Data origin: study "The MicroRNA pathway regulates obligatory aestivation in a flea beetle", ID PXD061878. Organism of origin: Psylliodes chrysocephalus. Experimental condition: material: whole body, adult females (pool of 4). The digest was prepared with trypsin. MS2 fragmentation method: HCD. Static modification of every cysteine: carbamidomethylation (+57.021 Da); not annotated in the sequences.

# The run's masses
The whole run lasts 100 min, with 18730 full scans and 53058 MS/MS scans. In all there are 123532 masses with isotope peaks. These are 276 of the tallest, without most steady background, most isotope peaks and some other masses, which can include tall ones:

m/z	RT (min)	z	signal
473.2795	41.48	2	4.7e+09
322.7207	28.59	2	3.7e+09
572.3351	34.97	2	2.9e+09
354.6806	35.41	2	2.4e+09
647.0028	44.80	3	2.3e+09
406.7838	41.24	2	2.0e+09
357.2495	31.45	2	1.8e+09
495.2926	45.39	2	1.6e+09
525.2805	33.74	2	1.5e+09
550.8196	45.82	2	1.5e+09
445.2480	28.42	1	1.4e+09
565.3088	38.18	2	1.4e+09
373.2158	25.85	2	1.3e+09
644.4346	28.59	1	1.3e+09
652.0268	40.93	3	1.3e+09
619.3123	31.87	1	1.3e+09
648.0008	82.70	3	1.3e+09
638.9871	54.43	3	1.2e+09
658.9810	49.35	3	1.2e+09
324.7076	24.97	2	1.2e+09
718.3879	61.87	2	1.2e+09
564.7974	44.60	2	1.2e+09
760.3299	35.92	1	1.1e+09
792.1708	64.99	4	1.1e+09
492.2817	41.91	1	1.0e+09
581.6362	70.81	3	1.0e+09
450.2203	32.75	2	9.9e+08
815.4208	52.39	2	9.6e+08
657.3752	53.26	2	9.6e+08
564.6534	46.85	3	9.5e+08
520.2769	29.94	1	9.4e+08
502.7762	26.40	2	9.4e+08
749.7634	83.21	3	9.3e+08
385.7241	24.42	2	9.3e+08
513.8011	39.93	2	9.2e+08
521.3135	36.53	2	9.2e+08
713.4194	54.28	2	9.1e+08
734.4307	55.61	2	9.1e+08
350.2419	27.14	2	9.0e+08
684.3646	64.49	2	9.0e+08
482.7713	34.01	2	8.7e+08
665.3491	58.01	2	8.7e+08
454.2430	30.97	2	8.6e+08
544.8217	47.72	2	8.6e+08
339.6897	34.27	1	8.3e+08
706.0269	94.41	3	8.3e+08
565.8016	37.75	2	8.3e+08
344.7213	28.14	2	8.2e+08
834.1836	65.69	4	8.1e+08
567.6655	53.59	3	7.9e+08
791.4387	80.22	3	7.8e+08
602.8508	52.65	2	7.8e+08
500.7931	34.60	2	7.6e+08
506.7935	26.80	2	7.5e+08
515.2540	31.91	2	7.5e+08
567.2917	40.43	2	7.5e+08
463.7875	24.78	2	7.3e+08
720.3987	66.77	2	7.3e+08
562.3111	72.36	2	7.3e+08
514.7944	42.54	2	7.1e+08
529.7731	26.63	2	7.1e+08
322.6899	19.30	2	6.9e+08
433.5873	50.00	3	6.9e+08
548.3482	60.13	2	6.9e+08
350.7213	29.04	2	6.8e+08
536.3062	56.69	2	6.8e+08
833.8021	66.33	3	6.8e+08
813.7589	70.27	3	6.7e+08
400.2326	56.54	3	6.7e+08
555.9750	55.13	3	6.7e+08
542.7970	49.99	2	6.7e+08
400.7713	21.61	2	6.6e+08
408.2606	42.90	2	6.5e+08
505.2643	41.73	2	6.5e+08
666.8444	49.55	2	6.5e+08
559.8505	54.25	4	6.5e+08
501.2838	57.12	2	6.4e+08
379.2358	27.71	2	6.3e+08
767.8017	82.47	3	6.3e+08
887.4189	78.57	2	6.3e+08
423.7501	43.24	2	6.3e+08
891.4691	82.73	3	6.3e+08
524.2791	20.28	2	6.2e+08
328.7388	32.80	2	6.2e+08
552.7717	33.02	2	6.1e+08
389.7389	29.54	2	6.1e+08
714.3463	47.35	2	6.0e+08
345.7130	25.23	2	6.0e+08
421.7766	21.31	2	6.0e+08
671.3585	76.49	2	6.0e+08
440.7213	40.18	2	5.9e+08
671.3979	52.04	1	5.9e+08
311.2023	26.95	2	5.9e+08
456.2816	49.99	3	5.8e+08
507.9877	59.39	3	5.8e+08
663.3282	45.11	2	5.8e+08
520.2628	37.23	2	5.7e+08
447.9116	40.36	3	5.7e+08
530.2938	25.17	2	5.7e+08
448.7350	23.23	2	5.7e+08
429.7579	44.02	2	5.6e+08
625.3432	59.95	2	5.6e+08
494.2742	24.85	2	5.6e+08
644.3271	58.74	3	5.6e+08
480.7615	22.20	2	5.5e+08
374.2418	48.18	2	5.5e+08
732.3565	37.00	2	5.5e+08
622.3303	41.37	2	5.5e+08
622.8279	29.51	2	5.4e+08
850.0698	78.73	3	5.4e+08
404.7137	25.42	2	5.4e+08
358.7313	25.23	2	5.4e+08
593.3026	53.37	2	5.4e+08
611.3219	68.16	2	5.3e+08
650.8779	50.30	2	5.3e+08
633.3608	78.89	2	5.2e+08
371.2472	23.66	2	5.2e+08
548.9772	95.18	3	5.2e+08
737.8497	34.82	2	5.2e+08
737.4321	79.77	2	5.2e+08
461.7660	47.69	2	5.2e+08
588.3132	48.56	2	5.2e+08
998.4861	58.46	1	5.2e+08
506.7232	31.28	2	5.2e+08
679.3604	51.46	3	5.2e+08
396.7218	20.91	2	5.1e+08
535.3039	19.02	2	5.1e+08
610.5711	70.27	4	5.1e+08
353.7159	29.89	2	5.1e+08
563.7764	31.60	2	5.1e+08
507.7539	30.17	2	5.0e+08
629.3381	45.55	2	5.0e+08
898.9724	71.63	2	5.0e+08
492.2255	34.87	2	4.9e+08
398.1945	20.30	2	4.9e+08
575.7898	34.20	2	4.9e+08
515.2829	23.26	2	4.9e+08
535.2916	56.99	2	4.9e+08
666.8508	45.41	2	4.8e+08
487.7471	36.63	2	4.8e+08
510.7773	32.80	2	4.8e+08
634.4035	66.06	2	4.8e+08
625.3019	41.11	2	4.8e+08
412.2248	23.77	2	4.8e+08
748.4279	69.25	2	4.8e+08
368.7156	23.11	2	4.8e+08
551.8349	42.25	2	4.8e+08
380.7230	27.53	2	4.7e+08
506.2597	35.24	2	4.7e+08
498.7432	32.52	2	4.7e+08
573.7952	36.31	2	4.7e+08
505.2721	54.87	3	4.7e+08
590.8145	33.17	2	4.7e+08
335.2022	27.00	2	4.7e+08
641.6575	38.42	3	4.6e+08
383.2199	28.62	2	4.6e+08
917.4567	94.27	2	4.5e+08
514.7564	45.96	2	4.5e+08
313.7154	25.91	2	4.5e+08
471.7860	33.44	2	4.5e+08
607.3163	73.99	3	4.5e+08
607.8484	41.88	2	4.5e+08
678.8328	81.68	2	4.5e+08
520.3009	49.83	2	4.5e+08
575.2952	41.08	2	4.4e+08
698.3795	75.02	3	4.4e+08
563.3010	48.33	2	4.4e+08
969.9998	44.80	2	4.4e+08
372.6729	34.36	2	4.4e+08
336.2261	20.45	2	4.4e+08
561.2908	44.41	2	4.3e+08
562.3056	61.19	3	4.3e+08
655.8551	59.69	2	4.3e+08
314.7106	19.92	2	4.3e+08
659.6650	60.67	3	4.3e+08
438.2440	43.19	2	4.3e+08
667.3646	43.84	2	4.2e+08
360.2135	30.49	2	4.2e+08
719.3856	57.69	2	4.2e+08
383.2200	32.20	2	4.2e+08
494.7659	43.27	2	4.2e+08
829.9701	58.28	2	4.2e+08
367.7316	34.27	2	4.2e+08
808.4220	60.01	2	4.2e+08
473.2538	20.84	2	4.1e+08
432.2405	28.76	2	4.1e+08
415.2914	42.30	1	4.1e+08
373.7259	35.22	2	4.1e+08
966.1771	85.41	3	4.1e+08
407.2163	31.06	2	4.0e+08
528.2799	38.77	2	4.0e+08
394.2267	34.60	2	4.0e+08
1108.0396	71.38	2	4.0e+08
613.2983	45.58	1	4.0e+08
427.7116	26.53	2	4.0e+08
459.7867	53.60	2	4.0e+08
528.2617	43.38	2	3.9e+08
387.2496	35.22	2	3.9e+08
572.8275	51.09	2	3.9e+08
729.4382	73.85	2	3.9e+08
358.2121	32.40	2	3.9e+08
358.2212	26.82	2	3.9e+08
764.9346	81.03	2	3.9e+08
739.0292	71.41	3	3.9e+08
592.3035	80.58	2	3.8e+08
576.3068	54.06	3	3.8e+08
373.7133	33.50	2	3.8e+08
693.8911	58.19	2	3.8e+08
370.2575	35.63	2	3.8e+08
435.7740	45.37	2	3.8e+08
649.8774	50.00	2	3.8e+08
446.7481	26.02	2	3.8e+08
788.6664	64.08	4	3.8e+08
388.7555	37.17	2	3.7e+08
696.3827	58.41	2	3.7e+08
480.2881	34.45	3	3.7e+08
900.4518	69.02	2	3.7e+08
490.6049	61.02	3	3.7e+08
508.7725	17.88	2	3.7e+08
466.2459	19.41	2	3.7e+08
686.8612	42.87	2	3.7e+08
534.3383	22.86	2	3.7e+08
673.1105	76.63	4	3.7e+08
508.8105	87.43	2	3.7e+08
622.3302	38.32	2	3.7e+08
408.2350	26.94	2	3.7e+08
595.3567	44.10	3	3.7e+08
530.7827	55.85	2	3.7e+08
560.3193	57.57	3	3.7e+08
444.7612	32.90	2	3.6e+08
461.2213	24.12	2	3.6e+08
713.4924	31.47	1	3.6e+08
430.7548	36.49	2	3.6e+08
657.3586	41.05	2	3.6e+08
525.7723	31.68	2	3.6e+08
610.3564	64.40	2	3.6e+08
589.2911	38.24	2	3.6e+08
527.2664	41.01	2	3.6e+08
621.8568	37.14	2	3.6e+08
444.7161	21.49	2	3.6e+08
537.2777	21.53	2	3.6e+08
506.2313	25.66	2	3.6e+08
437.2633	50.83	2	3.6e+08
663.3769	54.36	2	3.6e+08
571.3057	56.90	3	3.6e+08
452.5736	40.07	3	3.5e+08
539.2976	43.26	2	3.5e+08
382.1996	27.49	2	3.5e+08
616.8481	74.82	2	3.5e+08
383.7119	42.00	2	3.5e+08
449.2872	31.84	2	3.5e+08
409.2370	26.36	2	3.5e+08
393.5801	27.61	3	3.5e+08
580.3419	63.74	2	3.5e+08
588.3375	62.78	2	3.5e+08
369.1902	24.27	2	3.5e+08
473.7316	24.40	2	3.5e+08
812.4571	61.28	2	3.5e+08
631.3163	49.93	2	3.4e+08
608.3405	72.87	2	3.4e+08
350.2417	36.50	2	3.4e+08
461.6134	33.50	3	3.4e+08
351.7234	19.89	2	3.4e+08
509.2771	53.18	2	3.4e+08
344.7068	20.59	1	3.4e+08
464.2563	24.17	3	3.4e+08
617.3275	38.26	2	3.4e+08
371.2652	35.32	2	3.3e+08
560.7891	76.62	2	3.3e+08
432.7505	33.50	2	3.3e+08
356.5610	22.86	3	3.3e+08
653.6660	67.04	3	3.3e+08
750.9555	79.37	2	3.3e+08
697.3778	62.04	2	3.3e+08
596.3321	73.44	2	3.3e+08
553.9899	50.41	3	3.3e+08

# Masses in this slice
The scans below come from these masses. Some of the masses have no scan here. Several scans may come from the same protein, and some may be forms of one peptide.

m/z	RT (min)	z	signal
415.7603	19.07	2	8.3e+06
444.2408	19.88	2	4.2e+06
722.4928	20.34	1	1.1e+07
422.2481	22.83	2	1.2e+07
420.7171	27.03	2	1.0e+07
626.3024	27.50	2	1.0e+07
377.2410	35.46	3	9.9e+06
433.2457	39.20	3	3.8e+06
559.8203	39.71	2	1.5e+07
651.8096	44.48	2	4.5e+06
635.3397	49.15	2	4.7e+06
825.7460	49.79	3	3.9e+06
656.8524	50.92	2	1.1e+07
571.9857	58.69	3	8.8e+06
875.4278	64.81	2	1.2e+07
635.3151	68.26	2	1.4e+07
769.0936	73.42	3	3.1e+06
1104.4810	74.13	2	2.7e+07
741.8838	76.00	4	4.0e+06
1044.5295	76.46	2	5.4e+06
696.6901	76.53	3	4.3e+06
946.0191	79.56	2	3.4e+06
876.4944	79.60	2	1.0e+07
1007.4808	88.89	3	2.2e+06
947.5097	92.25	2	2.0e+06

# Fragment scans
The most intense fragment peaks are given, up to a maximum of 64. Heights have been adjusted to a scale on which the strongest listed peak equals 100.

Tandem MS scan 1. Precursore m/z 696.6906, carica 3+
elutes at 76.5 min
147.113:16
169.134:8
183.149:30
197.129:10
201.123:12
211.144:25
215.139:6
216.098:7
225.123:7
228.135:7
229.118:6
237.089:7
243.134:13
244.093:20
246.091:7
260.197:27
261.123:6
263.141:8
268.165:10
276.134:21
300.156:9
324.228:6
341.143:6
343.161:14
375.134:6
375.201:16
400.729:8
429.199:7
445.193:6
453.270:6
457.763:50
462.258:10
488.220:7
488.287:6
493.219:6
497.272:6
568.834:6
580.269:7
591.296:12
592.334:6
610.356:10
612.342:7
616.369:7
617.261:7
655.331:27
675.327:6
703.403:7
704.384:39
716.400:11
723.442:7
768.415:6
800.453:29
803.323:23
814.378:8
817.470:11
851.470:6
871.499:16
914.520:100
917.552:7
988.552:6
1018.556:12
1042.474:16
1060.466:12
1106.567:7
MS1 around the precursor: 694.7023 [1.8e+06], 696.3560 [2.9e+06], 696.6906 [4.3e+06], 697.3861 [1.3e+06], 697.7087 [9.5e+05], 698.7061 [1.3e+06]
Fragment annotation: y1 = 147.113, int. IP-CO = 183.149, int. LS = 201.123, int. IP = 211.144, int. EI-CO = 215.139, int. EI-H2O = 225.123, int. DL = 229.118, int. EI = 243.134, int. GGE = 244.093, b3 = 246.091, y2 = 260.197, int. GIP = 268.165, int. GEI = 300.156, int. IPI = 324.228, b4 = 375.134, y7-NH3(2+) = 400.729, int. GEIE = 429.199, int. IESD = 445.193, int. PIIE = 453.270, y8(2+) = 457.763, y4 = 462.258, b5 = 488.220, y5 = 591.296, b6 = 617.261, int. PIIESD = 655.331, y6 = 704.384, y7-NH3 = 800.453, b8 = 803.323, y7 = 817.470, y8 = 914.520, b11 = 1060.466
Potential peptides: {"MGGEIEADLSGIPIIESDIK with an M+1 precursor": "99%"}
Protein: Saccharopine dehydrogenase NADP binding domain-containing protein (PSYICH_LOCUS12956, A0A9P0D3T0)

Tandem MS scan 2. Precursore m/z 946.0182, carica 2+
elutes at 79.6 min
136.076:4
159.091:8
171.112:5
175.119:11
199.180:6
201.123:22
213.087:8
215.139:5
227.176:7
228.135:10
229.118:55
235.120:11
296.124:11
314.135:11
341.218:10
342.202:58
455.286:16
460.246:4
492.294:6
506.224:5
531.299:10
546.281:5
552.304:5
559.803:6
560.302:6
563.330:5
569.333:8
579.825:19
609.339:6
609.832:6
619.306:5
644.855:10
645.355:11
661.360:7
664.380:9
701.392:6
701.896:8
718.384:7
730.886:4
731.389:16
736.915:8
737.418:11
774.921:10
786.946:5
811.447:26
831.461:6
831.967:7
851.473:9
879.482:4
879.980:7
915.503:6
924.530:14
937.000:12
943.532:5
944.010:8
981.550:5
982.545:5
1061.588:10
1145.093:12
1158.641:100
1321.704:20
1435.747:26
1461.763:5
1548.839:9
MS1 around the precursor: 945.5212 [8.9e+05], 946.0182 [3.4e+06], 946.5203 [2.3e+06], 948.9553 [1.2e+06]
Fragment annotation: Imm-Y = 136.076, int. GL = 171.112, y1 = 175.119, int. LL-CO = 199.180, a2 = 201.123, int. LL = 227.176, int. LN = 228.135, b2 = 229.118, int. PH = 235.120, int. LLN = 341.218, b3 = 342.202, b4 = 455.286, y4 = 492.294, y9(2+) = 531.299, b5-NH3 = 552.304, y5 = 563.330, b5 = 569.333, y10(2+) = 579.825, y11(2+) = 661.360, y6 = 664.380, y12(2+) = 718.384, y13(2+) = 774.921, y7 = 811.447, y14(2+) = 831.461, y14(2+)+i = 831.967, y15-NH3(2+) = 879.482, y15-NH3(2+)+i = 879.980, y8 = 924.530, prec-NH3(2+) = 937.000, y9 = 1061.588, y10 = 1158.641, y11 = 1321.704, y12 = 1435.747, y13 = 1548.839
Potential peptides: {"DLLLNYPHIFTAGLFR with an M+1 precursor": "99%"}
Protein: Saccharopine dehydrogenase NADP binding domain-containing protein (PSYICH_LOCUS12956, A0A9P0D3T0)

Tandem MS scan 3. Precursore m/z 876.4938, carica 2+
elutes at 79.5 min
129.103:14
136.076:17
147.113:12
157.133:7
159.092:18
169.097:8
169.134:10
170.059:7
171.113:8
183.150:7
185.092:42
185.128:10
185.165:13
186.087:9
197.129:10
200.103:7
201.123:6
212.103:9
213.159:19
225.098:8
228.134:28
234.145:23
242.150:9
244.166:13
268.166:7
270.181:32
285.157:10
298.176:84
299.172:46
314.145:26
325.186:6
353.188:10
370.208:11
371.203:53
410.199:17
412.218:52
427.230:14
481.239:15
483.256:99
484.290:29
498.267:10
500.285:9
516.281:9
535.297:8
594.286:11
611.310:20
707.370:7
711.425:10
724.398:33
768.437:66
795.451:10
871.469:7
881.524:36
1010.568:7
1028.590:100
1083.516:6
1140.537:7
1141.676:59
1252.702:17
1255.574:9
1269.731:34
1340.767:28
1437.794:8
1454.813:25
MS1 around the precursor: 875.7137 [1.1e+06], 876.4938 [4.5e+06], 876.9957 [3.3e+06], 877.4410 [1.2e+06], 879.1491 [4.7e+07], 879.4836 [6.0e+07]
Fragment annotation: y1-H2O = 129.103, y1 = 147.113, int. AL-CO = 157.133, int. IG = 171.113, b2 = 185.092, int. AL = 185.128, int. NA = 186.087, int. AQ = 200.103, int. HS = 225.098, int. LN = 228.134, y2 = 234.145, int. QI = 242.150, a3 = 270.181, int. IGN = 285.157, b3 = 298.176, int. ALN = 299.172, int. NAQ = 314.145, int. ALNA = 370.208, y3 = 371.203, b4 = 412.218, int. LNAQ = 427.230, b5 = 483.256, y4 = 484.290, b6-NH3 = 594.286, b6 = 611.310, b7-NH3 = 707.370, b7 = 724.398, y7 = 768.437, b8 = 871.469, y8 = 881.524, y9 = 1028.590, y10 = 1141.676, y11-NH3 = 1252.702, y11 = 1269.731, y12 = 1340.767, y13-NH3 = 1437.794, y13 = 1454.813
Potential peptides: {"(+42.01)-AALNAQIFIGNIIHSK": "99%"}
Protein: Guanine deaminase (PSYICH_LOCUS10509, A0A9P0GC71)

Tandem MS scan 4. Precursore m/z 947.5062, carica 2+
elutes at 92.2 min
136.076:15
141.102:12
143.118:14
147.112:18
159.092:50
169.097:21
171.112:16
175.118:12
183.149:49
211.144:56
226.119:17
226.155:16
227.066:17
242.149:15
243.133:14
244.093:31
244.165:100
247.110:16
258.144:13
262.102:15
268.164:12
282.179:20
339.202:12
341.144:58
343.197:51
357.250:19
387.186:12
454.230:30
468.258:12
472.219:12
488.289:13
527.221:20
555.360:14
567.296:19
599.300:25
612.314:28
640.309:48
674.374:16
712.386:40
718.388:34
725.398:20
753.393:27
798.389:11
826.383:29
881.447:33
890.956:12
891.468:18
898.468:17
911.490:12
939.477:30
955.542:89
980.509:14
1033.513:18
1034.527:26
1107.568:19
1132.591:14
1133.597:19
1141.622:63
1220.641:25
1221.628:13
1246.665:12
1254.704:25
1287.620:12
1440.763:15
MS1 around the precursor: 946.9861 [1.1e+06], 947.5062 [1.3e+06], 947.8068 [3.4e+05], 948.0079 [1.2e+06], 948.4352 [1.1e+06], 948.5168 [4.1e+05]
Fragment annotation: int. PA-CO = 141.102, y1 = 147.112, Imm-W = 159.092, int. PA = 169.097, a2 = 183.149, b2 = 211.144, int. PAG = 226.119, y2-H2O = 226.155, int. AGD = 244.093, y2 = 244.165, b3 = 282.179, b4 = 339.202, int. PAGD = 341.144, y3 = 357.250, b5 = 454.230, int. LWPA = 468.258, int. GDWL = 472.219, y4 = 488.289, int. PAGDW = 527.221, int. PALWM = 599.300, a6 = 612.314, b6 = 640.309, y5 = 674.374, y11-NH3(2+) = 712.386, a7 = 725.398, b7 = 753.393, b8 = 939.477, y8 = 955.542, b10 = 1107.568, y9 = 1141.622, b11 = 1220.641, y10 = 1254.704
Potential peptides: {"LPAGDWLWPALWMLPK": "99%"}
Protein: GH16 domain-containing protein (PSYICH_LOCUS6312, A0A9P0CUN4)

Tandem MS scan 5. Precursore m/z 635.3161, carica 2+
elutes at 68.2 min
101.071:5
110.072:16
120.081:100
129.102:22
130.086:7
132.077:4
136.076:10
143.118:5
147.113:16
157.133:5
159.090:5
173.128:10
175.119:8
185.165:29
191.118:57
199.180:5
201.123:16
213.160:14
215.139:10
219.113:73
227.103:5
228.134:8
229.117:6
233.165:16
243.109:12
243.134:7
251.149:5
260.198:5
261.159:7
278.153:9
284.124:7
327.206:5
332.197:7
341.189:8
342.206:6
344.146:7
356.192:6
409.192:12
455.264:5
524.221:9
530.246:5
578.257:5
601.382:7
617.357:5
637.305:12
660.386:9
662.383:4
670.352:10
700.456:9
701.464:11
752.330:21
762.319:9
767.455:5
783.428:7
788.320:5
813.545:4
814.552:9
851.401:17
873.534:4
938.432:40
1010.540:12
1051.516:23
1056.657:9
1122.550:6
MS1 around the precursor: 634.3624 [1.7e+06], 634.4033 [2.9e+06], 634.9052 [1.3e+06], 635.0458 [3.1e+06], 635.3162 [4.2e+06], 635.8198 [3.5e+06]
Fragment annotation: Imm-F = 120.081, y1-H2O = 129.102, y1-NH3 = 130.086, y1 = 147.113, int. LS-CO = 173.128, a2 = 191.118, int. LS = 201.123, b2 = 219.113, int. DL = 229.117, y2 = 278.153, b3 = 332.197, int. DLD = 344.146, y3 = 409.192, y4 = 524.221, y5 = 637.305, y6 = 752.330, y7 = 851.401, y8 = 938.432, y9 = 1051.516, y10 = 1122.550
Potential peptides: {"FALSVDLDMMK": "99%"}
Protein: Guanine deaminase (PSYICH_LOCUS10509, A0A9P0GC71)

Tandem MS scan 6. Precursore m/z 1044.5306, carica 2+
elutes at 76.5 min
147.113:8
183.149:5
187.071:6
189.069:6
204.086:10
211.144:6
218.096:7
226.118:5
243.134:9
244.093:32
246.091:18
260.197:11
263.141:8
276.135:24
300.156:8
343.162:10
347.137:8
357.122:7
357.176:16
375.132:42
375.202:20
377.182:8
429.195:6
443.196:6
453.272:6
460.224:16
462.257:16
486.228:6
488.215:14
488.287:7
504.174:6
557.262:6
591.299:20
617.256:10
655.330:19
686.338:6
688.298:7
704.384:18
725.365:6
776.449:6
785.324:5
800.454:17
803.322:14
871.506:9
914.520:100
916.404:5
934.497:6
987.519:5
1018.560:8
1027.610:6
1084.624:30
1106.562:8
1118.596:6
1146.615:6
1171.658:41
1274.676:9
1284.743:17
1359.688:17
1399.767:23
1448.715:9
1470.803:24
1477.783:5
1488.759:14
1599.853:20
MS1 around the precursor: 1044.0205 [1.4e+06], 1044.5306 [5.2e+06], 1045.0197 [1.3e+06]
Fragment annotation: y1 = 147.113, int. IP-CO = 183.149, int. GE = 187.071, b2 = 189.069, int. IP = 211.144, a3 = 218.096, int. EI = 243.134, int. GGE = 244.093, b3 = 246.091, y2 = 260.197, int. GEI = 300.156, a4 = 347.137, b4-H2O = 357.122, int. GGEI = 357.176, b4 = 375.132, int. GEIE = 429.195, int. PIIE = 453.272, a5 = 460.224, y4 = 462.257, b5 = 488.215, y5 = 591.299, b6 = 617.256, int. PIIESD = 655.330, b7 = 688.298, y6 = 704.384, b8-H2O = 785.324, b8 = 803.322, y8 = 914.520, b9 = 916.404, y9 = 1027.610, y10 = 1084.624, y11 = 1171.658, y12 = 1284.743, y13 = 1399.767, y14 = 1470.803, y15 = 1599.853
Potential peptides: {"MGGEIEADLSGIPIIESDIK with an M+1 precursor": "99%"}
Protein: Saccharopine dehydrogenase NADP binding domain-containing protein (PSYICH_LOCUS12956, A0A9P0D3T0)

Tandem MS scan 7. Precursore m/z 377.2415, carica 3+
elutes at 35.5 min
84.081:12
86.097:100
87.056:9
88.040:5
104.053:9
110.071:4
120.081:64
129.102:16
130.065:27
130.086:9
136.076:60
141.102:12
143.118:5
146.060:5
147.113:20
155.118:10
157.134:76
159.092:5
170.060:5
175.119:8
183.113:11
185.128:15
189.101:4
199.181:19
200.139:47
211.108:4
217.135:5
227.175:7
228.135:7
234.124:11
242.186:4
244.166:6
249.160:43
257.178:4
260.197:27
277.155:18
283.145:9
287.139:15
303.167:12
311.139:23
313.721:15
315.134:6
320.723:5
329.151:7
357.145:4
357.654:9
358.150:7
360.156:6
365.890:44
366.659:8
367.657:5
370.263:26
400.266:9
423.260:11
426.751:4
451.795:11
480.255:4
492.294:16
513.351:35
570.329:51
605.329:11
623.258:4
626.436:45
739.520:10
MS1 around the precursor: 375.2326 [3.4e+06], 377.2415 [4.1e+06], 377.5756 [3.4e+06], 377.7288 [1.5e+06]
Fragment annotation: Imm-K-NH3 = 84.081, Imm-L/I = 86.097, Imm-D = 88.040, Imm-F = 120.081, y1 = 175.119, y4(2+) = 257.178, y5(2+) = 313.721, y3 = 400.266, y4 = 513.351, y5 = 626.436
Potential peptides: {"KFIDIIKPR": "25%", "IGRIGLPYLK": "20%", "other": "55%"}
Different peptides fit this precursor.
Protein: DUF8207 domain-containing protein (PSYICH_LOCUS14627, A0A9P0D6C4), if the peptide is right

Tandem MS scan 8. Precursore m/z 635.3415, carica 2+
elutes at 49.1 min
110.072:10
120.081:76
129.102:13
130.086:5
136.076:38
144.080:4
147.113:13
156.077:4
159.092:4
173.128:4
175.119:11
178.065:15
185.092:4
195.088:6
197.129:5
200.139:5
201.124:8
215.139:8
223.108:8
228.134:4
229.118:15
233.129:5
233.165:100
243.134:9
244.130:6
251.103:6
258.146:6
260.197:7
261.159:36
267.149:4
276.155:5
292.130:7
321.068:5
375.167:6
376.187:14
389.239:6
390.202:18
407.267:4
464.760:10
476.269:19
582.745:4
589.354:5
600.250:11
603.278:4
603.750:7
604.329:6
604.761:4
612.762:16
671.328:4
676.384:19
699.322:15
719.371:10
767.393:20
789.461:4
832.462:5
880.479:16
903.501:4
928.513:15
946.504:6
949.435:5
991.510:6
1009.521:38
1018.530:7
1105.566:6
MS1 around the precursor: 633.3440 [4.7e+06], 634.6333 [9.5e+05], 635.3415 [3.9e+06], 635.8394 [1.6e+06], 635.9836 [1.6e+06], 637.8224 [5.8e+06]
Fragment annotation: Imm-F = 120.081, y1-H2O = 129.102, y1-NH3 = 130.086, Imm-Y = 136.076, y1 = 147.113, int. SL-CO = 173.128, int. SL = 201.124, int. IE-CO = 215.139, a2 = 233.165, int. IE = 243.134, y2-H2O = 258.146, b2 = 261.159, y2 = 276.155, int. YQ = 292.130, y3 = 389.239, b3 = 390.202, y4 = 476.269, y5 = 604.329, y6 = 767.393, y7 = 880.479, y8-H2O = 991.510, y8 = 1009.521
Potential peptides: {"FIEIYQSLEK": "99%"}
Protein: Small ribosomal subunit protein mS23 (PSYICH_LOCUS9490, A0A9P0CY73)
Probably co-isolated: YSDNLSLGMLR (2+), giving y1 = 175.119, b2 = 251.103, y6 = 676.384, y7 = 789.461, y8 = 903.501, y9 = 1018.530, y10 = 1105.566

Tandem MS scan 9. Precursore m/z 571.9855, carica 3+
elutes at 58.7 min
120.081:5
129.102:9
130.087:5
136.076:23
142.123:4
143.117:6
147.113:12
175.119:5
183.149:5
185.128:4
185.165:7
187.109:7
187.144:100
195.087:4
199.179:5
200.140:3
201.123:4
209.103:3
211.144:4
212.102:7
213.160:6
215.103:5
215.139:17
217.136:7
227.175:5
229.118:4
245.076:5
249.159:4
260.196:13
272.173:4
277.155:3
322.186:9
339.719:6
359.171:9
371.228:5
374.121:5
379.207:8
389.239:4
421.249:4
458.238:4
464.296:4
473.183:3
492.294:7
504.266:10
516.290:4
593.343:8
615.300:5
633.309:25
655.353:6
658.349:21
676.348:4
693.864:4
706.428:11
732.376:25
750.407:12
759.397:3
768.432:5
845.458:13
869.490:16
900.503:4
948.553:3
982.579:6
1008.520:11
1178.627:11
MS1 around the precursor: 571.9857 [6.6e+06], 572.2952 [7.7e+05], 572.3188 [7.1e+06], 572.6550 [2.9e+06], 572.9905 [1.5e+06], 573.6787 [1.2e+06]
Fragment annotation: y1-H2O = 129.102, y1-NH3 = 130.087, Imm-Y = 136.076, y1 = 147.113, int. LA = 185.128, int. LV-CO = 185.165, a2 = 187.144, int. HG = 195.087, int. IL-CO = 199.179, int. VE-CO = 201.123, int. AH = 209.103, int. LV = 213.160, b2 = 215.139, int. IL = 227.175, int. VE = 229.118, int. ED = 245.076, int. IY-CO = 249.159, y2 = 260.196, int. IY = 277.155, int. LAH = 322.186, y3-H2O = 371.228, int. EDE = 374.121, int. LAHG = 379.207, y3 = 389.239, y4 = 504.266, b6 = 593.343, y5-H2O = 615.300, y5 = 633.309, y11(2+) = 658.349, y12(2+) = 693.864, b7 = 706.428, y6 = 732.376, y13(2+) = 750.407, y7 = 845.458, b8 = 869.490, b9 = 982.579, y8 = 1008.520, y10 = 1178.627
Potential peptides: {"TILAHGIYLVEDELK": "99%"}
Protein: Guanine deaminase (PSYICH_LOCUS10509, A0A9P0GC71)

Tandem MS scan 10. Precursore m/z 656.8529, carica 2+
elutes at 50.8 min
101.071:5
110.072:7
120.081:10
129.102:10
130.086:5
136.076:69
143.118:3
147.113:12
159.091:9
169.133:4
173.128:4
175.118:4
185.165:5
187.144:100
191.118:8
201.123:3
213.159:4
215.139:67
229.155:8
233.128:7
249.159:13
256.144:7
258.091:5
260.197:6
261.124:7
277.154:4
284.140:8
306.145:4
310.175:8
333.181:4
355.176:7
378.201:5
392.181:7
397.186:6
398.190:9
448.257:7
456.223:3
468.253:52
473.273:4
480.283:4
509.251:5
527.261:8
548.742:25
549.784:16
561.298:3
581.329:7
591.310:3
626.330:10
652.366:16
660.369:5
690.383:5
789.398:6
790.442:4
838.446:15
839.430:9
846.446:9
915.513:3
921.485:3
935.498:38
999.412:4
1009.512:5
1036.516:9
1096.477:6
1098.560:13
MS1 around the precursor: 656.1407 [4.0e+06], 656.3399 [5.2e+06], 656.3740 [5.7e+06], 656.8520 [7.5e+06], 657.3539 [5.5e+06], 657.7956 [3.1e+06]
Fragment annotation: y1-H2O = 129.102, y1-NH3 = 130.086, Imm-Y = 136.076, y1 = 147.113, Imm-W = 159.091, a2 = 187.144, b2 = 215.139, int. YP-CO = 233.128, int. IY-CO = 249.159, int. PW-CO = 256.144, int. YP = 261.124, int. IY = 277.154, int. PW = 284.140, y2 = 310.175, int. PWA = 355.176, b3 = 378.201, int. PWAT = 456.223, y8(2+) = 468.253, y4 = 480.283, int. PWATA = 527.261, y9(2+) = 549.784, y5 = 581.329, int. PWATAV = 626.330, y6 = 652.366, y7 = 838.446, y8 = 935.498, y9 = 1098.560
Potential peptides: {"TIYPWATAVYK": "99%"}
Protein: Uncharacterized protein (PSYICH_LOCUS938, A0A9P0CA98)

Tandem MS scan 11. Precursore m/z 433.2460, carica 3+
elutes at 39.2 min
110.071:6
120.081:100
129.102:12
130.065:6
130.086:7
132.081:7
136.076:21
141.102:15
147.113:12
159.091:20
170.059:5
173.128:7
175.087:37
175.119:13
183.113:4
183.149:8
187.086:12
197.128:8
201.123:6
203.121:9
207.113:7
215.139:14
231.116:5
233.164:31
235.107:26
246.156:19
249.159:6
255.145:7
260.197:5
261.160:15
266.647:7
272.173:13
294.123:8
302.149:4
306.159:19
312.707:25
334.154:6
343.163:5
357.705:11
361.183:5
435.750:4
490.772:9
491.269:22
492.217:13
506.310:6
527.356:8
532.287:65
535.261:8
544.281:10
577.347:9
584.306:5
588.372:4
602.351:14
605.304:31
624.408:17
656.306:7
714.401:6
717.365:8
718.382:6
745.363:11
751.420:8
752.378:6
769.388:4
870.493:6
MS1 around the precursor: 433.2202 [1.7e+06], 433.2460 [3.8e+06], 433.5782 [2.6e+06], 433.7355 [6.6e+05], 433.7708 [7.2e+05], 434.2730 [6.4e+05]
Fragment annotation: Imm-H = 110.071, Imm-F = 120.081, Imm-W = 159.091, y1 = 175.119, a2 = 272.173, y6(2+) = 357.705, y8(2+) = 435.750, y9-NH3(2+) = 491.269, y4 = 506.310, y5 = 577.347, y10-NH3(2+) = 584.306, y6 = 714.401, y8 = 870.493
Potential peptides: {"LWQGVHAAFLR": "90%"}
Protein: Mitochondrial uncoupling protein 4 (PSYICH_LOCUS13519, A0A9P0D6Z4)

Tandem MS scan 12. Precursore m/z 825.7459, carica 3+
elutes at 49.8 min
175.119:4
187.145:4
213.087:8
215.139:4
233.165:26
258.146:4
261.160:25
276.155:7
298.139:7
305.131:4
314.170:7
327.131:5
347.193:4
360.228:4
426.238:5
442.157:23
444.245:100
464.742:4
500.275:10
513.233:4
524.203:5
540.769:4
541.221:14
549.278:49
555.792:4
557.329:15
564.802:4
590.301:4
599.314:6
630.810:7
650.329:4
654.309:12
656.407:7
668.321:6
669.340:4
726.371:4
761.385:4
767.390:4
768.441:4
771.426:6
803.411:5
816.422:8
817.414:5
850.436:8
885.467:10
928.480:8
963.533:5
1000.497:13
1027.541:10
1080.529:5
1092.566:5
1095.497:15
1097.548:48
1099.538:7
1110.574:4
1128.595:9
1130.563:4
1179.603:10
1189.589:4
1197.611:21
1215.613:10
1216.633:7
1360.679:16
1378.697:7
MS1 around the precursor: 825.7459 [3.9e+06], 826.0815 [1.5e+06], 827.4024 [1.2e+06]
Fragment annotation: int. PD = 213.087, a2 = 233.165, y2-H2O = 258.146, b2 = 261.160, y2 = 276.155, int. PAE = 298.139, int. PDN = 327.131, y3 = 347.193, b3 = 360.228, y4-H2O = 426.238, int. PDND = 442.157, y4 = 444.245, b8(2+) = 464.742, y10-NH3(2+) = 540.769, y10(2+) = 549.278, b10-H2O(2+) = 555.792, y5 = 557.329, b10(2+) = 564.802, b11-H2O(2+) = 599.314, y11(2+) = 630.810, int. PDNDVI = 654.309, b7 = 768.441, y7 = 771.426, y8 = 885.467, b8 = 928.480, y9 = 1000.497, b9 = 1027.541, y10-NH3 = 1080.529, y10 = 1097.548, b10-H2O = 1110.574, b10 = 1128.595, b11-H2O = 1197.611, b11 = 1215.613, b12-H2O = 1360.679
Potential peptides: {"IFVTVAHCVTSYPDNDVIPAEK": "99%"}
Protein: Uncharacterized protein (PSYICH_LOCUS938, A0A9P0CA98)

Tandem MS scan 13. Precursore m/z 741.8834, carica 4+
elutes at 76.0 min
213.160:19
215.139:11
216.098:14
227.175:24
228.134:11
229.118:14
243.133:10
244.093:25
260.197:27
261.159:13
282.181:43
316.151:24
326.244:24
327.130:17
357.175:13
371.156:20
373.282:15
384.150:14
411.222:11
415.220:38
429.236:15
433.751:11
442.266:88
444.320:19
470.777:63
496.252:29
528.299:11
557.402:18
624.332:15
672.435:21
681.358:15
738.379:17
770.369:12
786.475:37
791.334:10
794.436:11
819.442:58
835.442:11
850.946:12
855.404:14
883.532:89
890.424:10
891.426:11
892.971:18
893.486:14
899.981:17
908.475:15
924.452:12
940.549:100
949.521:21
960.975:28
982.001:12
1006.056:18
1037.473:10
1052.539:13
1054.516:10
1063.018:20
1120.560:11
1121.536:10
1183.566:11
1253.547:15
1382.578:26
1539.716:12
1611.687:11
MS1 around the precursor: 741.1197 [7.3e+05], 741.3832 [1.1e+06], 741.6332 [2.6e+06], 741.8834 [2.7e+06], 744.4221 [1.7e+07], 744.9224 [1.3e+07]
Fragment annotation: no assignments
Potential peptides: no reliable match

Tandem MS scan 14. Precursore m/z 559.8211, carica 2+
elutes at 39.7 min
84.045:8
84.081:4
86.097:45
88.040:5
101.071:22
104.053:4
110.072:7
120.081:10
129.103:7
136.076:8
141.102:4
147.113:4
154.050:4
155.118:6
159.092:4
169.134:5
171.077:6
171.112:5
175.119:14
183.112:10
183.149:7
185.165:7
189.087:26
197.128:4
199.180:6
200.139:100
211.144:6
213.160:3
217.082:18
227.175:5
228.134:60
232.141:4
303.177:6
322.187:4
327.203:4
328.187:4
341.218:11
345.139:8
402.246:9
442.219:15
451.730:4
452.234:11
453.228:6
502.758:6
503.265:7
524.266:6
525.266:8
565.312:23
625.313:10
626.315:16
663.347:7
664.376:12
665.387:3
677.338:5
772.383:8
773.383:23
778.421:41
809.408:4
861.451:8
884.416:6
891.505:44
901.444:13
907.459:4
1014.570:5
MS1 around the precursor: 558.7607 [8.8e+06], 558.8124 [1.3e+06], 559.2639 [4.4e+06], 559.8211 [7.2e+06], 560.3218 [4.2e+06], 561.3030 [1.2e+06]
Fragment annotation: Imm-L/I = 86.097, Imm-Y = 136.076, int. VA = 171.112, y1 = 175.119, int. II-CO = 199.180, a2 = 200.139, int. II = 227.175, b2 = 228.134, y2 = 232.141, y3 = 303.177, int. INV = 327.203, b3 = 341.218, y4 = 402.246, y5 = 565.312, y6 = 664.376, y7 = 778.421, y8 = 891.505
Potential peptides: {"NIINVYVAGR": "99%"}
Protein: Guanine deaminase (PSYICH_LOCUS10509, A0A9P0GC71)

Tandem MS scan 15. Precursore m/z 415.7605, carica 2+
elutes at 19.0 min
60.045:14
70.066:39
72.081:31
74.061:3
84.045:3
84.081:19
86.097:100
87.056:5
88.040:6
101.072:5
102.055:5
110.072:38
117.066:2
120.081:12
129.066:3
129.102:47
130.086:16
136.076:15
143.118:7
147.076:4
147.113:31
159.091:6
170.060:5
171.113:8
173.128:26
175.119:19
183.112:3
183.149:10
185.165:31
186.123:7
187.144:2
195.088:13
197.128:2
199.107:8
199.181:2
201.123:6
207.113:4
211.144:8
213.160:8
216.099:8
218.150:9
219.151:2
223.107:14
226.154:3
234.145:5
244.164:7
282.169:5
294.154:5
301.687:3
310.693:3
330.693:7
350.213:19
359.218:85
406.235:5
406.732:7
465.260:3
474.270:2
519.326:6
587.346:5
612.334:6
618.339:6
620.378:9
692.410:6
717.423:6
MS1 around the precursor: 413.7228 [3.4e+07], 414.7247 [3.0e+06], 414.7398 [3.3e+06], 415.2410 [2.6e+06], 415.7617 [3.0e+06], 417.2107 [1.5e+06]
Fragment annotation: Imm-P = 70.066, Imm-T = 74.061, Imm-K-NH3 = 84.081, Imm-L/I = 86.097, Imm-F = 120.081, y1-H2O = 129.102, y1-NH3 = 130.086, y1 = 147.113, int. PT-CO = 171.113, a2 = 183.149, int. PT = 199.107, b2 = 211.144, y2-H2O = 226.154, y2 = 244.164, y5-H2O(2+) = 301.687, y5(2+) = 310.693, y6-H2O(2+) = 350.213, y6(2+) = 359.218, int. PTFK = 474.270, y4 = 519.326, b5 = 587.346, y5 = 620.378, y6 = 717.423
Potential peptides: {"LPTFKPK": "95%"}
Protein: Saccharopine dehydrogenase NADP binding domain-containing protein (PSYICH_LOCUS12956, A0A9P0D3T0)

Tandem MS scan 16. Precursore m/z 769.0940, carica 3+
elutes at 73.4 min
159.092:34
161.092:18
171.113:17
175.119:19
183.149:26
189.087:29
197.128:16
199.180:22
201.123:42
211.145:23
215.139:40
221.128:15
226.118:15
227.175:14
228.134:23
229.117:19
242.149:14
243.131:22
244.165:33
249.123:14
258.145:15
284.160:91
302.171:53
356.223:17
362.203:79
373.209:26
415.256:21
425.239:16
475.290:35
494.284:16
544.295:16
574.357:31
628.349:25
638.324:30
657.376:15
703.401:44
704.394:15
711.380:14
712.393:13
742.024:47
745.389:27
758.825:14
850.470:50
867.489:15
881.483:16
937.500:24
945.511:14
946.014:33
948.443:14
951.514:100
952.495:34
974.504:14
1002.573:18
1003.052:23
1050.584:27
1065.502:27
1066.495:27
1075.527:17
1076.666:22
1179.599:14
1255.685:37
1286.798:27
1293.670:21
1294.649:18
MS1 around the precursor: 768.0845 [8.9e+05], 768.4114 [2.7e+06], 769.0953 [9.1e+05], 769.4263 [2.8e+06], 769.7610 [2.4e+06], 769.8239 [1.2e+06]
Fragment annotation: a2 = 161.092, b2 = 189.087, int. LI-CO = 199.180, int. SL = 201.123, int. TF-CO = 221.128, int. LI = 227.175, int. LN = 228.134, int. EV = 229.117, int. TF = 249.123, y2-NH3 = 258.145, b3-H2O = 284.160, b3 = 302.171, y3 = 362.203, b4 = 415.256, y4 = 475.290, b5 = 544.295, y5 = 574.357, b11(2+) = 628.349, y11-H2O(2+) = 638.324, b6 = 657.376, y6 = 703.401, y12(2+) = 711.380, y7 = 850.470, b8-NH3 = 867.489, y15(2+) = 881.483, y16-NH3(2+) = 937.500, y16(2+) = 946.014, y8 = 951.514, y9 = 1050.584, b11 = 1255.685, y11 = 1293.670
Potential peptides: {"TSLIELLNKNEVTFEVISQK": "99%"}
Protein: Saccharopine dehydrogenase NADP binding domain-containing protein (PSYICH_LOCUS12956, A0A9P0D3T0)

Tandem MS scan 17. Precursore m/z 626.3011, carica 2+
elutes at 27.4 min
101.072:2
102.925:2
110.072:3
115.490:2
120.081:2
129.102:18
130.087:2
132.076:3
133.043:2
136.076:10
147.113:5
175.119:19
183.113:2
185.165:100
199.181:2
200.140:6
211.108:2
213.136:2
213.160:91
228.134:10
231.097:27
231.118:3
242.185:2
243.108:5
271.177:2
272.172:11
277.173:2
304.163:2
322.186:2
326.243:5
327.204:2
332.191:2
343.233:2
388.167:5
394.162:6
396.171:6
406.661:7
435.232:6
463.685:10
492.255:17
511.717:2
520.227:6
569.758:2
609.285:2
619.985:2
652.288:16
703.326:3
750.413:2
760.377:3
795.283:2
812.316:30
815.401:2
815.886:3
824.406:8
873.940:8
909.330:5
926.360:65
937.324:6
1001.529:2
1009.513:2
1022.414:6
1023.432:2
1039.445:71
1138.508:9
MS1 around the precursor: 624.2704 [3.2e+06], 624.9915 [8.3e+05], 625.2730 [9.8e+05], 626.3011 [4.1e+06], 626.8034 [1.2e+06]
Fragment annotation: Imm-C(cam) = 133.043, Imm-Y = 136.076, y1 = 175.119, a2 = 185.165, int. IN-CO = 200.140, b2 = 213.160, int. IN = 228.134, b3 = 326.243, int. VIN = 327.204, int. INC = 388.167, y6(2+) = 406.661, y3 = 435.232, y7(2+) = 463.685, y4 = 492.255, y8-NH3(2+) = 511.717, y8(2+) = 520.227, y9(2+) = 569.758, y5 = 652.288, y6-NH3 = 795.283, y6 = 812.316, y7-NH3 = 909.330, y7 = 926.360, y8-NH3 = 1022.414, y8 = 1039.445, y9 = 1138.508
Potential peptides: {"IVINCCGPYR": "99%"}
Protein: Saccharopine dehydrogenase NADP binding domain-containing protein (PSYICH_LOCUS12956, A0A9P0D3T0)

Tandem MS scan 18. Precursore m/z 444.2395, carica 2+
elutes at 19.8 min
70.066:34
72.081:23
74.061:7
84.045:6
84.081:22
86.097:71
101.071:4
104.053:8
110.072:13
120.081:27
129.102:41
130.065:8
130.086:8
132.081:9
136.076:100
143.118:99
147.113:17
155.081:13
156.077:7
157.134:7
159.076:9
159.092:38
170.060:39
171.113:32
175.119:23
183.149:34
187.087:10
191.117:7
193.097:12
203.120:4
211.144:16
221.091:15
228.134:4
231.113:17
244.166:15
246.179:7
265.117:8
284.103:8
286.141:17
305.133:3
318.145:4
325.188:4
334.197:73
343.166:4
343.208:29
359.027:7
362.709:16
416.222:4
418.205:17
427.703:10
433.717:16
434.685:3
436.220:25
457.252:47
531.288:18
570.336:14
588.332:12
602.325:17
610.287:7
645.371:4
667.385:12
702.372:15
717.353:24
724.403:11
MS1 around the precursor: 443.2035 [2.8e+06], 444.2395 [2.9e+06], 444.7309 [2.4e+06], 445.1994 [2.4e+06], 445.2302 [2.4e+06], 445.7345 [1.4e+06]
Fragment annotation: Imm-P = 70.066, Imm-L/I = 86.097, Imm-Y = 136.076, y1 = 175.119, a2 = 193.097, b2 = 221.091, b3 = 318.145, int. PIN = 325.188, y6(2+) = 334.197, y3 = 343.208, y7(2+) = 362.709, y4 = 457.252, y5 = 570.336, y6 = 667.385, y7 = 724.403
Potential peptides: {"YGPINPAR": "99%"}
Protein: Beta-hexosaminidase (PSYICH_LOCUS11980, A0A9P0D6B9)

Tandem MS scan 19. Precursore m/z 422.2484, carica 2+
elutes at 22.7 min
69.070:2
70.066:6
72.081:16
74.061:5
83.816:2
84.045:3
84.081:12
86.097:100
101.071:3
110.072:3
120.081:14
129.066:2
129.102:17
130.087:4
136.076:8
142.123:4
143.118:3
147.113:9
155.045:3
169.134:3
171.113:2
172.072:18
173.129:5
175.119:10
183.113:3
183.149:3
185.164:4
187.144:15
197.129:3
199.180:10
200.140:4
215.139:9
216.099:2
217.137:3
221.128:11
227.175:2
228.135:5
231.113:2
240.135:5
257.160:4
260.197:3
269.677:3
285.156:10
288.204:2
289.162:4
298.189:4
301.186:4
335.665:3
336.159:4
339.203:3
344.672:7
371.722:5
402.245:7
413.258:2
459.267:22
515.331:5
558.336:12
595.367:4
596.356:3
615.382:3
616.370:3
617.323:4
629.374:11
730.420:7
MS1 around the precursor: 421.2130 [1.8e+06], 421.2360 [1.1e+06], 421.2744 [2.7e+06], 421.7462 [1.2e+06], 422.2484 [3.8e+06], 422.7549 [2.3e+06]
Fragment annotation: Imm-V = 72.081, Imm-L/I = 86.097, int. GI-CO = 143.118, b2-NH3 = 155.045, int. GI = 171.113, b2 = 172.072, y1 = 175.119, int. NI-CO = 200.140, int. NI = 228.135, a3 = 257.160, b3 = 285.156, y3 = 289.162, y4 = 402.245, y5 = 459.267, y6 = 558.336
Potential peptides: {"GNIVGIGGR with an M+1 precursor": "99%"}
Protein: Uncharacterized protein (PSYICH_LOCUS938, A0A9P0CA98)

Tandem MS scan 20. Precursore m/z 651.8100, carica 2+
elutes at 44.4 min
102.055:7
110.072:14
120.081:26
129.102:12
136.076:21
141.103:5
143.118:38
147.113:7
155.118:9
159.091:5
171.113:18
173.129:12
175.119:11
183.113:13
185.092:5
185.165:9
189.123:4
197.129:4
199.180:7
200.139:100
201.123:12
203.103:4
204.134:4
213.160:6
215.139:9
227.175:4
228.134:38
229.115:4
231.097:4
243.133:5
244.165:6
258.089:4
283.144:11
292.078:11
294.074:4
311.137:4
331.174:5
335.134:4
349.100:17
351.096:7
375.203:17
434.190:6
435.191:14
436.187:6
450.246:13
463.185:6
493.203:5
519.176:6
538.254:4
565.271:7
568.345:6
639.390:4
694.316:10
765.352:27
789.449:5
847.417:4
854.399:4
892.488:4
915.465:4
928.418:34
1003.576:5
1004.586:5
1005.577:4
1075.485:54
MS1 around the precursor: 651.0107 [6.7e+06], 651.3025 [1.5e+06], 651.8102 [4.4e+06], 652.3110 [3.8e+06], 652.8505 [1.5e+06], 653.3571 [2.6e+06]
Fragment annotation: Imm-E = 102.055, Imm-F = 120.081, Imm-Y = 136.076, y1 = 175.119, a2 = 200.139, b2 = 228.134, int. FY-CO = 283.144, int. FY = 311.137, b3 = 375.203, y3 = 450.246, y4 = 565.271, y5 = 694.316, y6 = 765.352, y7 = 928.418, y8 = 1075.485
Potential peptides: {"NIFYAEDQFR": "99%"}
Protein: Small ribosomal subunit protein mS23 (PSYICH_LOCUS9490, A0A9P0CY73)

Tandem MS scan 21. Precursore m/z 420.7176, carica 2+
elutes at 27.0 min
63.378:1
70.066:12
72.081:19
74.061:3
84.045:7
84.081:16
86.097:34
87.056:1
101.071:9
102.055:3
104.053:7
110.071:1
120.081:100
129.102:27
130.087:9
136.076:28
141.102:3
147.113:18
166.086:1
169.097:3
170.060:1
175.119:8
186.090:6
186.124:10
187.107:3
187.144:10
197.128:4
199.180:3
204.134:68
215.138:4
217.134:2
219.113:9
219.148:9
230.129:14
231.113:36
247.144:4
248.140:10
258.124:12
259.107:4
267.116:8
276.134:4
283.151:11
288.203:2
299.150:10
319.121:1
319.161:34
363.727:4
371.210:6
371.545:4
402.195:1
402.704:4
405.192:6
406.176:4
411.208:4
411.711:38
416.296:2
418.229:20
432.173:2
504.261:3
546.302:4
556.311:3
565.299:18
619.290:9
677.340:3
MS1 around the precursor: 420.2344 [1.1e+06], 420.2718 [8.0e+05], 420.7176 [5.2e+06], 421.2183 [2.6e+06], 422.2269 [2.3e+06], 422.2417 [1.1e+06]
Fragment annotation: Imm-V = 72.081, Imm-Q-NH3 = 84.045, Imm-K-NH3 = 84.081, a1 = 101.071, Imm-F = 120.081, y1-H2O = 129.102, y1-NH3 = 130.087, y1 = 147.113, y2-H2O = 186.124, y2-NH3 = 187.107, y2 = 204.134, int. FV-CO = 219.148, int. FV = 247.144, a2 = 248.140, b2-H2O = 258.124, b2-NH3 = 259.107, b2 = 276.134, y5(2+) = 283.151, y3 = 319.161, b3-H2O = 405.192, b3-NH3 = 406.176, prec-H2O(2+) = 411.711, y4 = 418.229, b4-H2O = 504.261, y5 = 565.299, b5-H2O = 619.290
Potential peptides: {"QFFVDGK": "99%"}
Protein: Uncharacterized protein (PSYICH_LOCUS938, A0A9P0CA98)

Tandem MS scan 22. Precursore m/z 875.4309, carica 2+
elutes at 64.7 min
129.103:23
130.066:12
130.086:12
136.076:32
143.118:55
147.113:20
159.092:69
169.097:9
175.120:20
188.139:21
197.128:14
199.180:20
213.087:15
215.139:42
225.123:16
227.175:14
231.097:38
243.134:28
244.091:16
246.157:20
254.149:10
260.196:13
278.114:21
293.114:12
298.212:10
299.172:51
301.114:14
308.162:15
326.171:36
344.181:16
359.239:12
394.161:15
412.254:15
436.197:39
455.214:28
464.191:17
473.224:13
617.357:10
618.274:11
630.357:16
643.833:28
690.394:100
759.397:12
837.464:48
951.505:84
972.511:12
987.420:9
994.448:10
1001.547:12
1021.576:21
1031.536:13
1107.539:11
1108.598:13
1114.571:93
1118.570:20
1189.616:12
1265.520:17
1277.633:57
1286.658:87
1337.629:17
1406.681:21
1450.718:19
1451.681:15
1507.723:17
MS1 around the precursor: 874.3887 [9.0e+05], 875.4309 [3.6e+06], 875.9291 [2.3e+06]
Fragment annotation: Imm-Y = 136.076, Imm-W = 159.092, y1 = 175.120, b3 = 278.114, a4 = 436.197, b4 = 464.191, y5 = 617.357, y12(2+) = 643.833, y9 = 1031.536, y10 = 1118.570, y11 = 1189.616, y12 = 1286.658
Potential peptides: {"YGGWPASGEIDILESR": "90%"}
Protein: GH16 domain-containing protein (PSYICH_LOCUS6312, A0A9P0CUN4)

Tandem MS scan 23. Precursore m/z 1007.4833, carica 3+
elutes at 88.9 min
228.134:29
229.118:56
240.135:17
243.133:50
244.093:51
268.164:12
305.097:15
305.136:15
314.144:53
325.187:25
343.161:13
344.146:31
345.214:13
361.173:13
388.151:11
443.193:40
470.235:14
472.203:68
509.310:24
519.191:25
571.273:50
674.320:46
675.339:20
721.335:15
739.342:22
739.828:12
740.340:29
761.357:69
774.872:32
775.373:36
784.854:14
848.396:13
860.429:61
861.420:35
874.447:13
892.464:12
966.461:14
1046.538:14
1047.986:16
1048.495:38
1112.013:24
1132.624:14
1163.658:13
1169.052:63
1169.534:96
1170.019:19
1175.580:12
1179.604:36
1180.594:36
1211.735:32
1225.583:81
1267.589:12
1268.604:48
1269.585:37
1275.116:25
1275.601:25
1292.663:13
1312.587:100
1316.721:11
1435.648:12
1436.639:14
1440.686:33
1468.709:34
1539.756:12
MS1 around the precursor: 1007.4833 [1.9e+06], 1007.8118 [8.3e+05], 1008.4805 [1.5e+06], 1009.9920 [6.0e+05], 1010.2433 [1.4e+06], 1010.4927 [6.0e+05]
Fragment annotation: b2 = 229.118, int. DQV = 343.161, b3 = 344.146, y3 = 345.214, y6-H2O(2+) = 361.173, b4 = 472.203, b5 = 571.273, y6-H2O = 721.335, y6 = 739.342, y16(2+) = 966.461, y17(2+) = 1047.986, y17(2+)+i = 1048.495, y18(2+) = 1112.013, y19(2+) = 1169.052, y20(2+) = 1225.583, y21(2+) = 1275.116, y11 = 1312.587, y12 = 1440.686, y13 = 1539.756
Potential peptides: {"DLDQVLNQYMNFVKPAFEEFCSPTK": "90%"}
Protein: uridine/cytidine kinase (PSYICH_LOCUS12382, A0A9P0GJJ4)

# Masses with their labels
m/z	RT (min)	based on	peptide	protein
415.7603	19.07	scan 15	LPTFKPK	Saccharopine dehydrogenase NADP binding domain-containing protein (A0A9P0D3T0)
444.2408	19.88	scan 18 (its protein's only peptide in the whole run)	YGPINPAR	Beta-hexosaminidase (A0A9P0D6B9) (rests on one peptide)
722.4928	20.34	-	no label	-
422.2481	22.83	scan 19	GNIVGIGGR with an M+1 precursor	Uncharacterized protein (A0A9P0CA98)
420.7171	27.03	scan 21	QFFVDGK	Uncharacterized protein (A0A9P0CA98)
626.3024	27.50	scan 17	IVINCCGPYR	Saccharopine dehydrogenase NADP binding domain-containing protein (A0A9P0D3T0)
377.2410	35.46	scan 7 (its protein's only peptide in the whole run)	KFIDIIKPR (only a guess)	DUF8207 domain-containing protein (A0A9P0D6C4), if the peptide is right (rests on one peptide)
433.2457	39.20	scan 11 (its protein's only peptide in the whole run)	LWQGVHAAFLR	Mitochondrial uncoupling protein 4 (A0A9P0D6Z4) (rests on one peptide)
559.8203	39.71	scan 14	NIINVYVAGR	Guanine deaminase (A0A9P0GC71)
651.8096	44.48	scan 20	NIFYAEDQFR	Small ribosomal subunit protein mS23 (A0A9P0CY73)
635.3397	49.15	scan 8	FIEIYQSLEK	Small ribosomal subunit protein mS23 (A0A9P0CY73)
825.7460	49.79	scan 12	IFVTVAHCVTSYPDNDVIPAEK	Uncharacterized protein (A0A9P0CA98)
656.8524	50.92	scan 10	TIYPWATAVYK	Uncharacterized protein (A0A9P0CA98)
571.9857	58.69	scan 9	TILAHGIYLVEDELK	Guanine deaminase (A0A9P0GC71)
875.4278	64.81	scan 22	YGGWPASGEIDILESR	GH16 domain-containing protein (A0A9P0CUN4)
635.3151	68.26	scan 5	FALSVDLDMMK	Guanine deaminase (A0A9P0GC71)
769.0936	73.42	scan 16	TSLIELLNKNEVTFEVISQK	Saccharopine dehydrogenase NADP binding domain-containing protein (A0A9P0D3T0)
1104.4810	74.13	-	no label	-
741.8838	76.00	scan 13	no label	-
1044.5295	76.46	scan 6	MGGEIEADLSGIPIIESDIK with an M+1 precursor	Saccharopine dehydrogenase NADP binding domain-containing protein (A0A9P0D3T0)
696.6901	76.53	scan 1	MGGEIEADLSGIPIIESDIK with an M+1 precursor	Saccharopine dehydrogenase NADP binding domain-containing protein (A0A9P0D3T0)
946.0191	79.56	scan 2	DLLLNYPHIFTAGLFR with an M+1 precursor	Saccharopine dehydrogenase NADP binding domain-containing protein (A0A9P0D3T0)
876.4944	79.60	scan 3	(+42.01)-AALNAQIFIGNIIHSK	Guanine deaminase (A0A9P0GC71)
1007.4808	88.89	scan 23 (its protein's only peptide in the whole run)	DLDQVLNQYMNFVKPAFEEFCSPTK	uridine/cytidine kinase (A0A9P0GJJ4) (rests on one peptide)
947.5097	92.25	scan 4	LPAGDWLWPALWMLPK	GH16 domain-containing protein (A0A9P0CUN4)

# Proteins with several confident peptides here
- Scans 1, 2, 6, 15, 16 and 17: 5 peptides of Saccharopine dehydrogenase NADP binding domain-containing protein (PSYICH_LOCUS12956, A0A9P0D3T0). These scans cover residues 57-76, 90-99, 221-227, 306-321 and 412-431 of its 433 residues.
- Scans 3, 5, 9 and 14: 4 peptides of Guanine deaminase (PSYICH_LOCUS10509, A0A9P0GC71). These scans cover residues 2-17, 209-219, 268-282 and 424-433 of its 436 residues.
- Scans 4 and 22: 2 peptides of GH16 domain-containing protein (PSYICH_LOCUS6312, A0A9P0CUN4). These scans cover residues 168-183 and 187-202 of its 378 residues.
- Scans 8 and 20: 2 peptides of Small ribosomal subunit protein mS23 (PSYICH_LOCUS9490, A0A9P0CY73). These scans cover residues 59-68 and 95-104 of its 167 residues.
- Scans 10, 12, 19 and 21: 4 peptides of Uncharacterized protein (PSYICH_LOCUS938, A0A9P0CA98). These scans cover residues 482-490, 519-525, 530-540 and 559-580 of its 782 residues.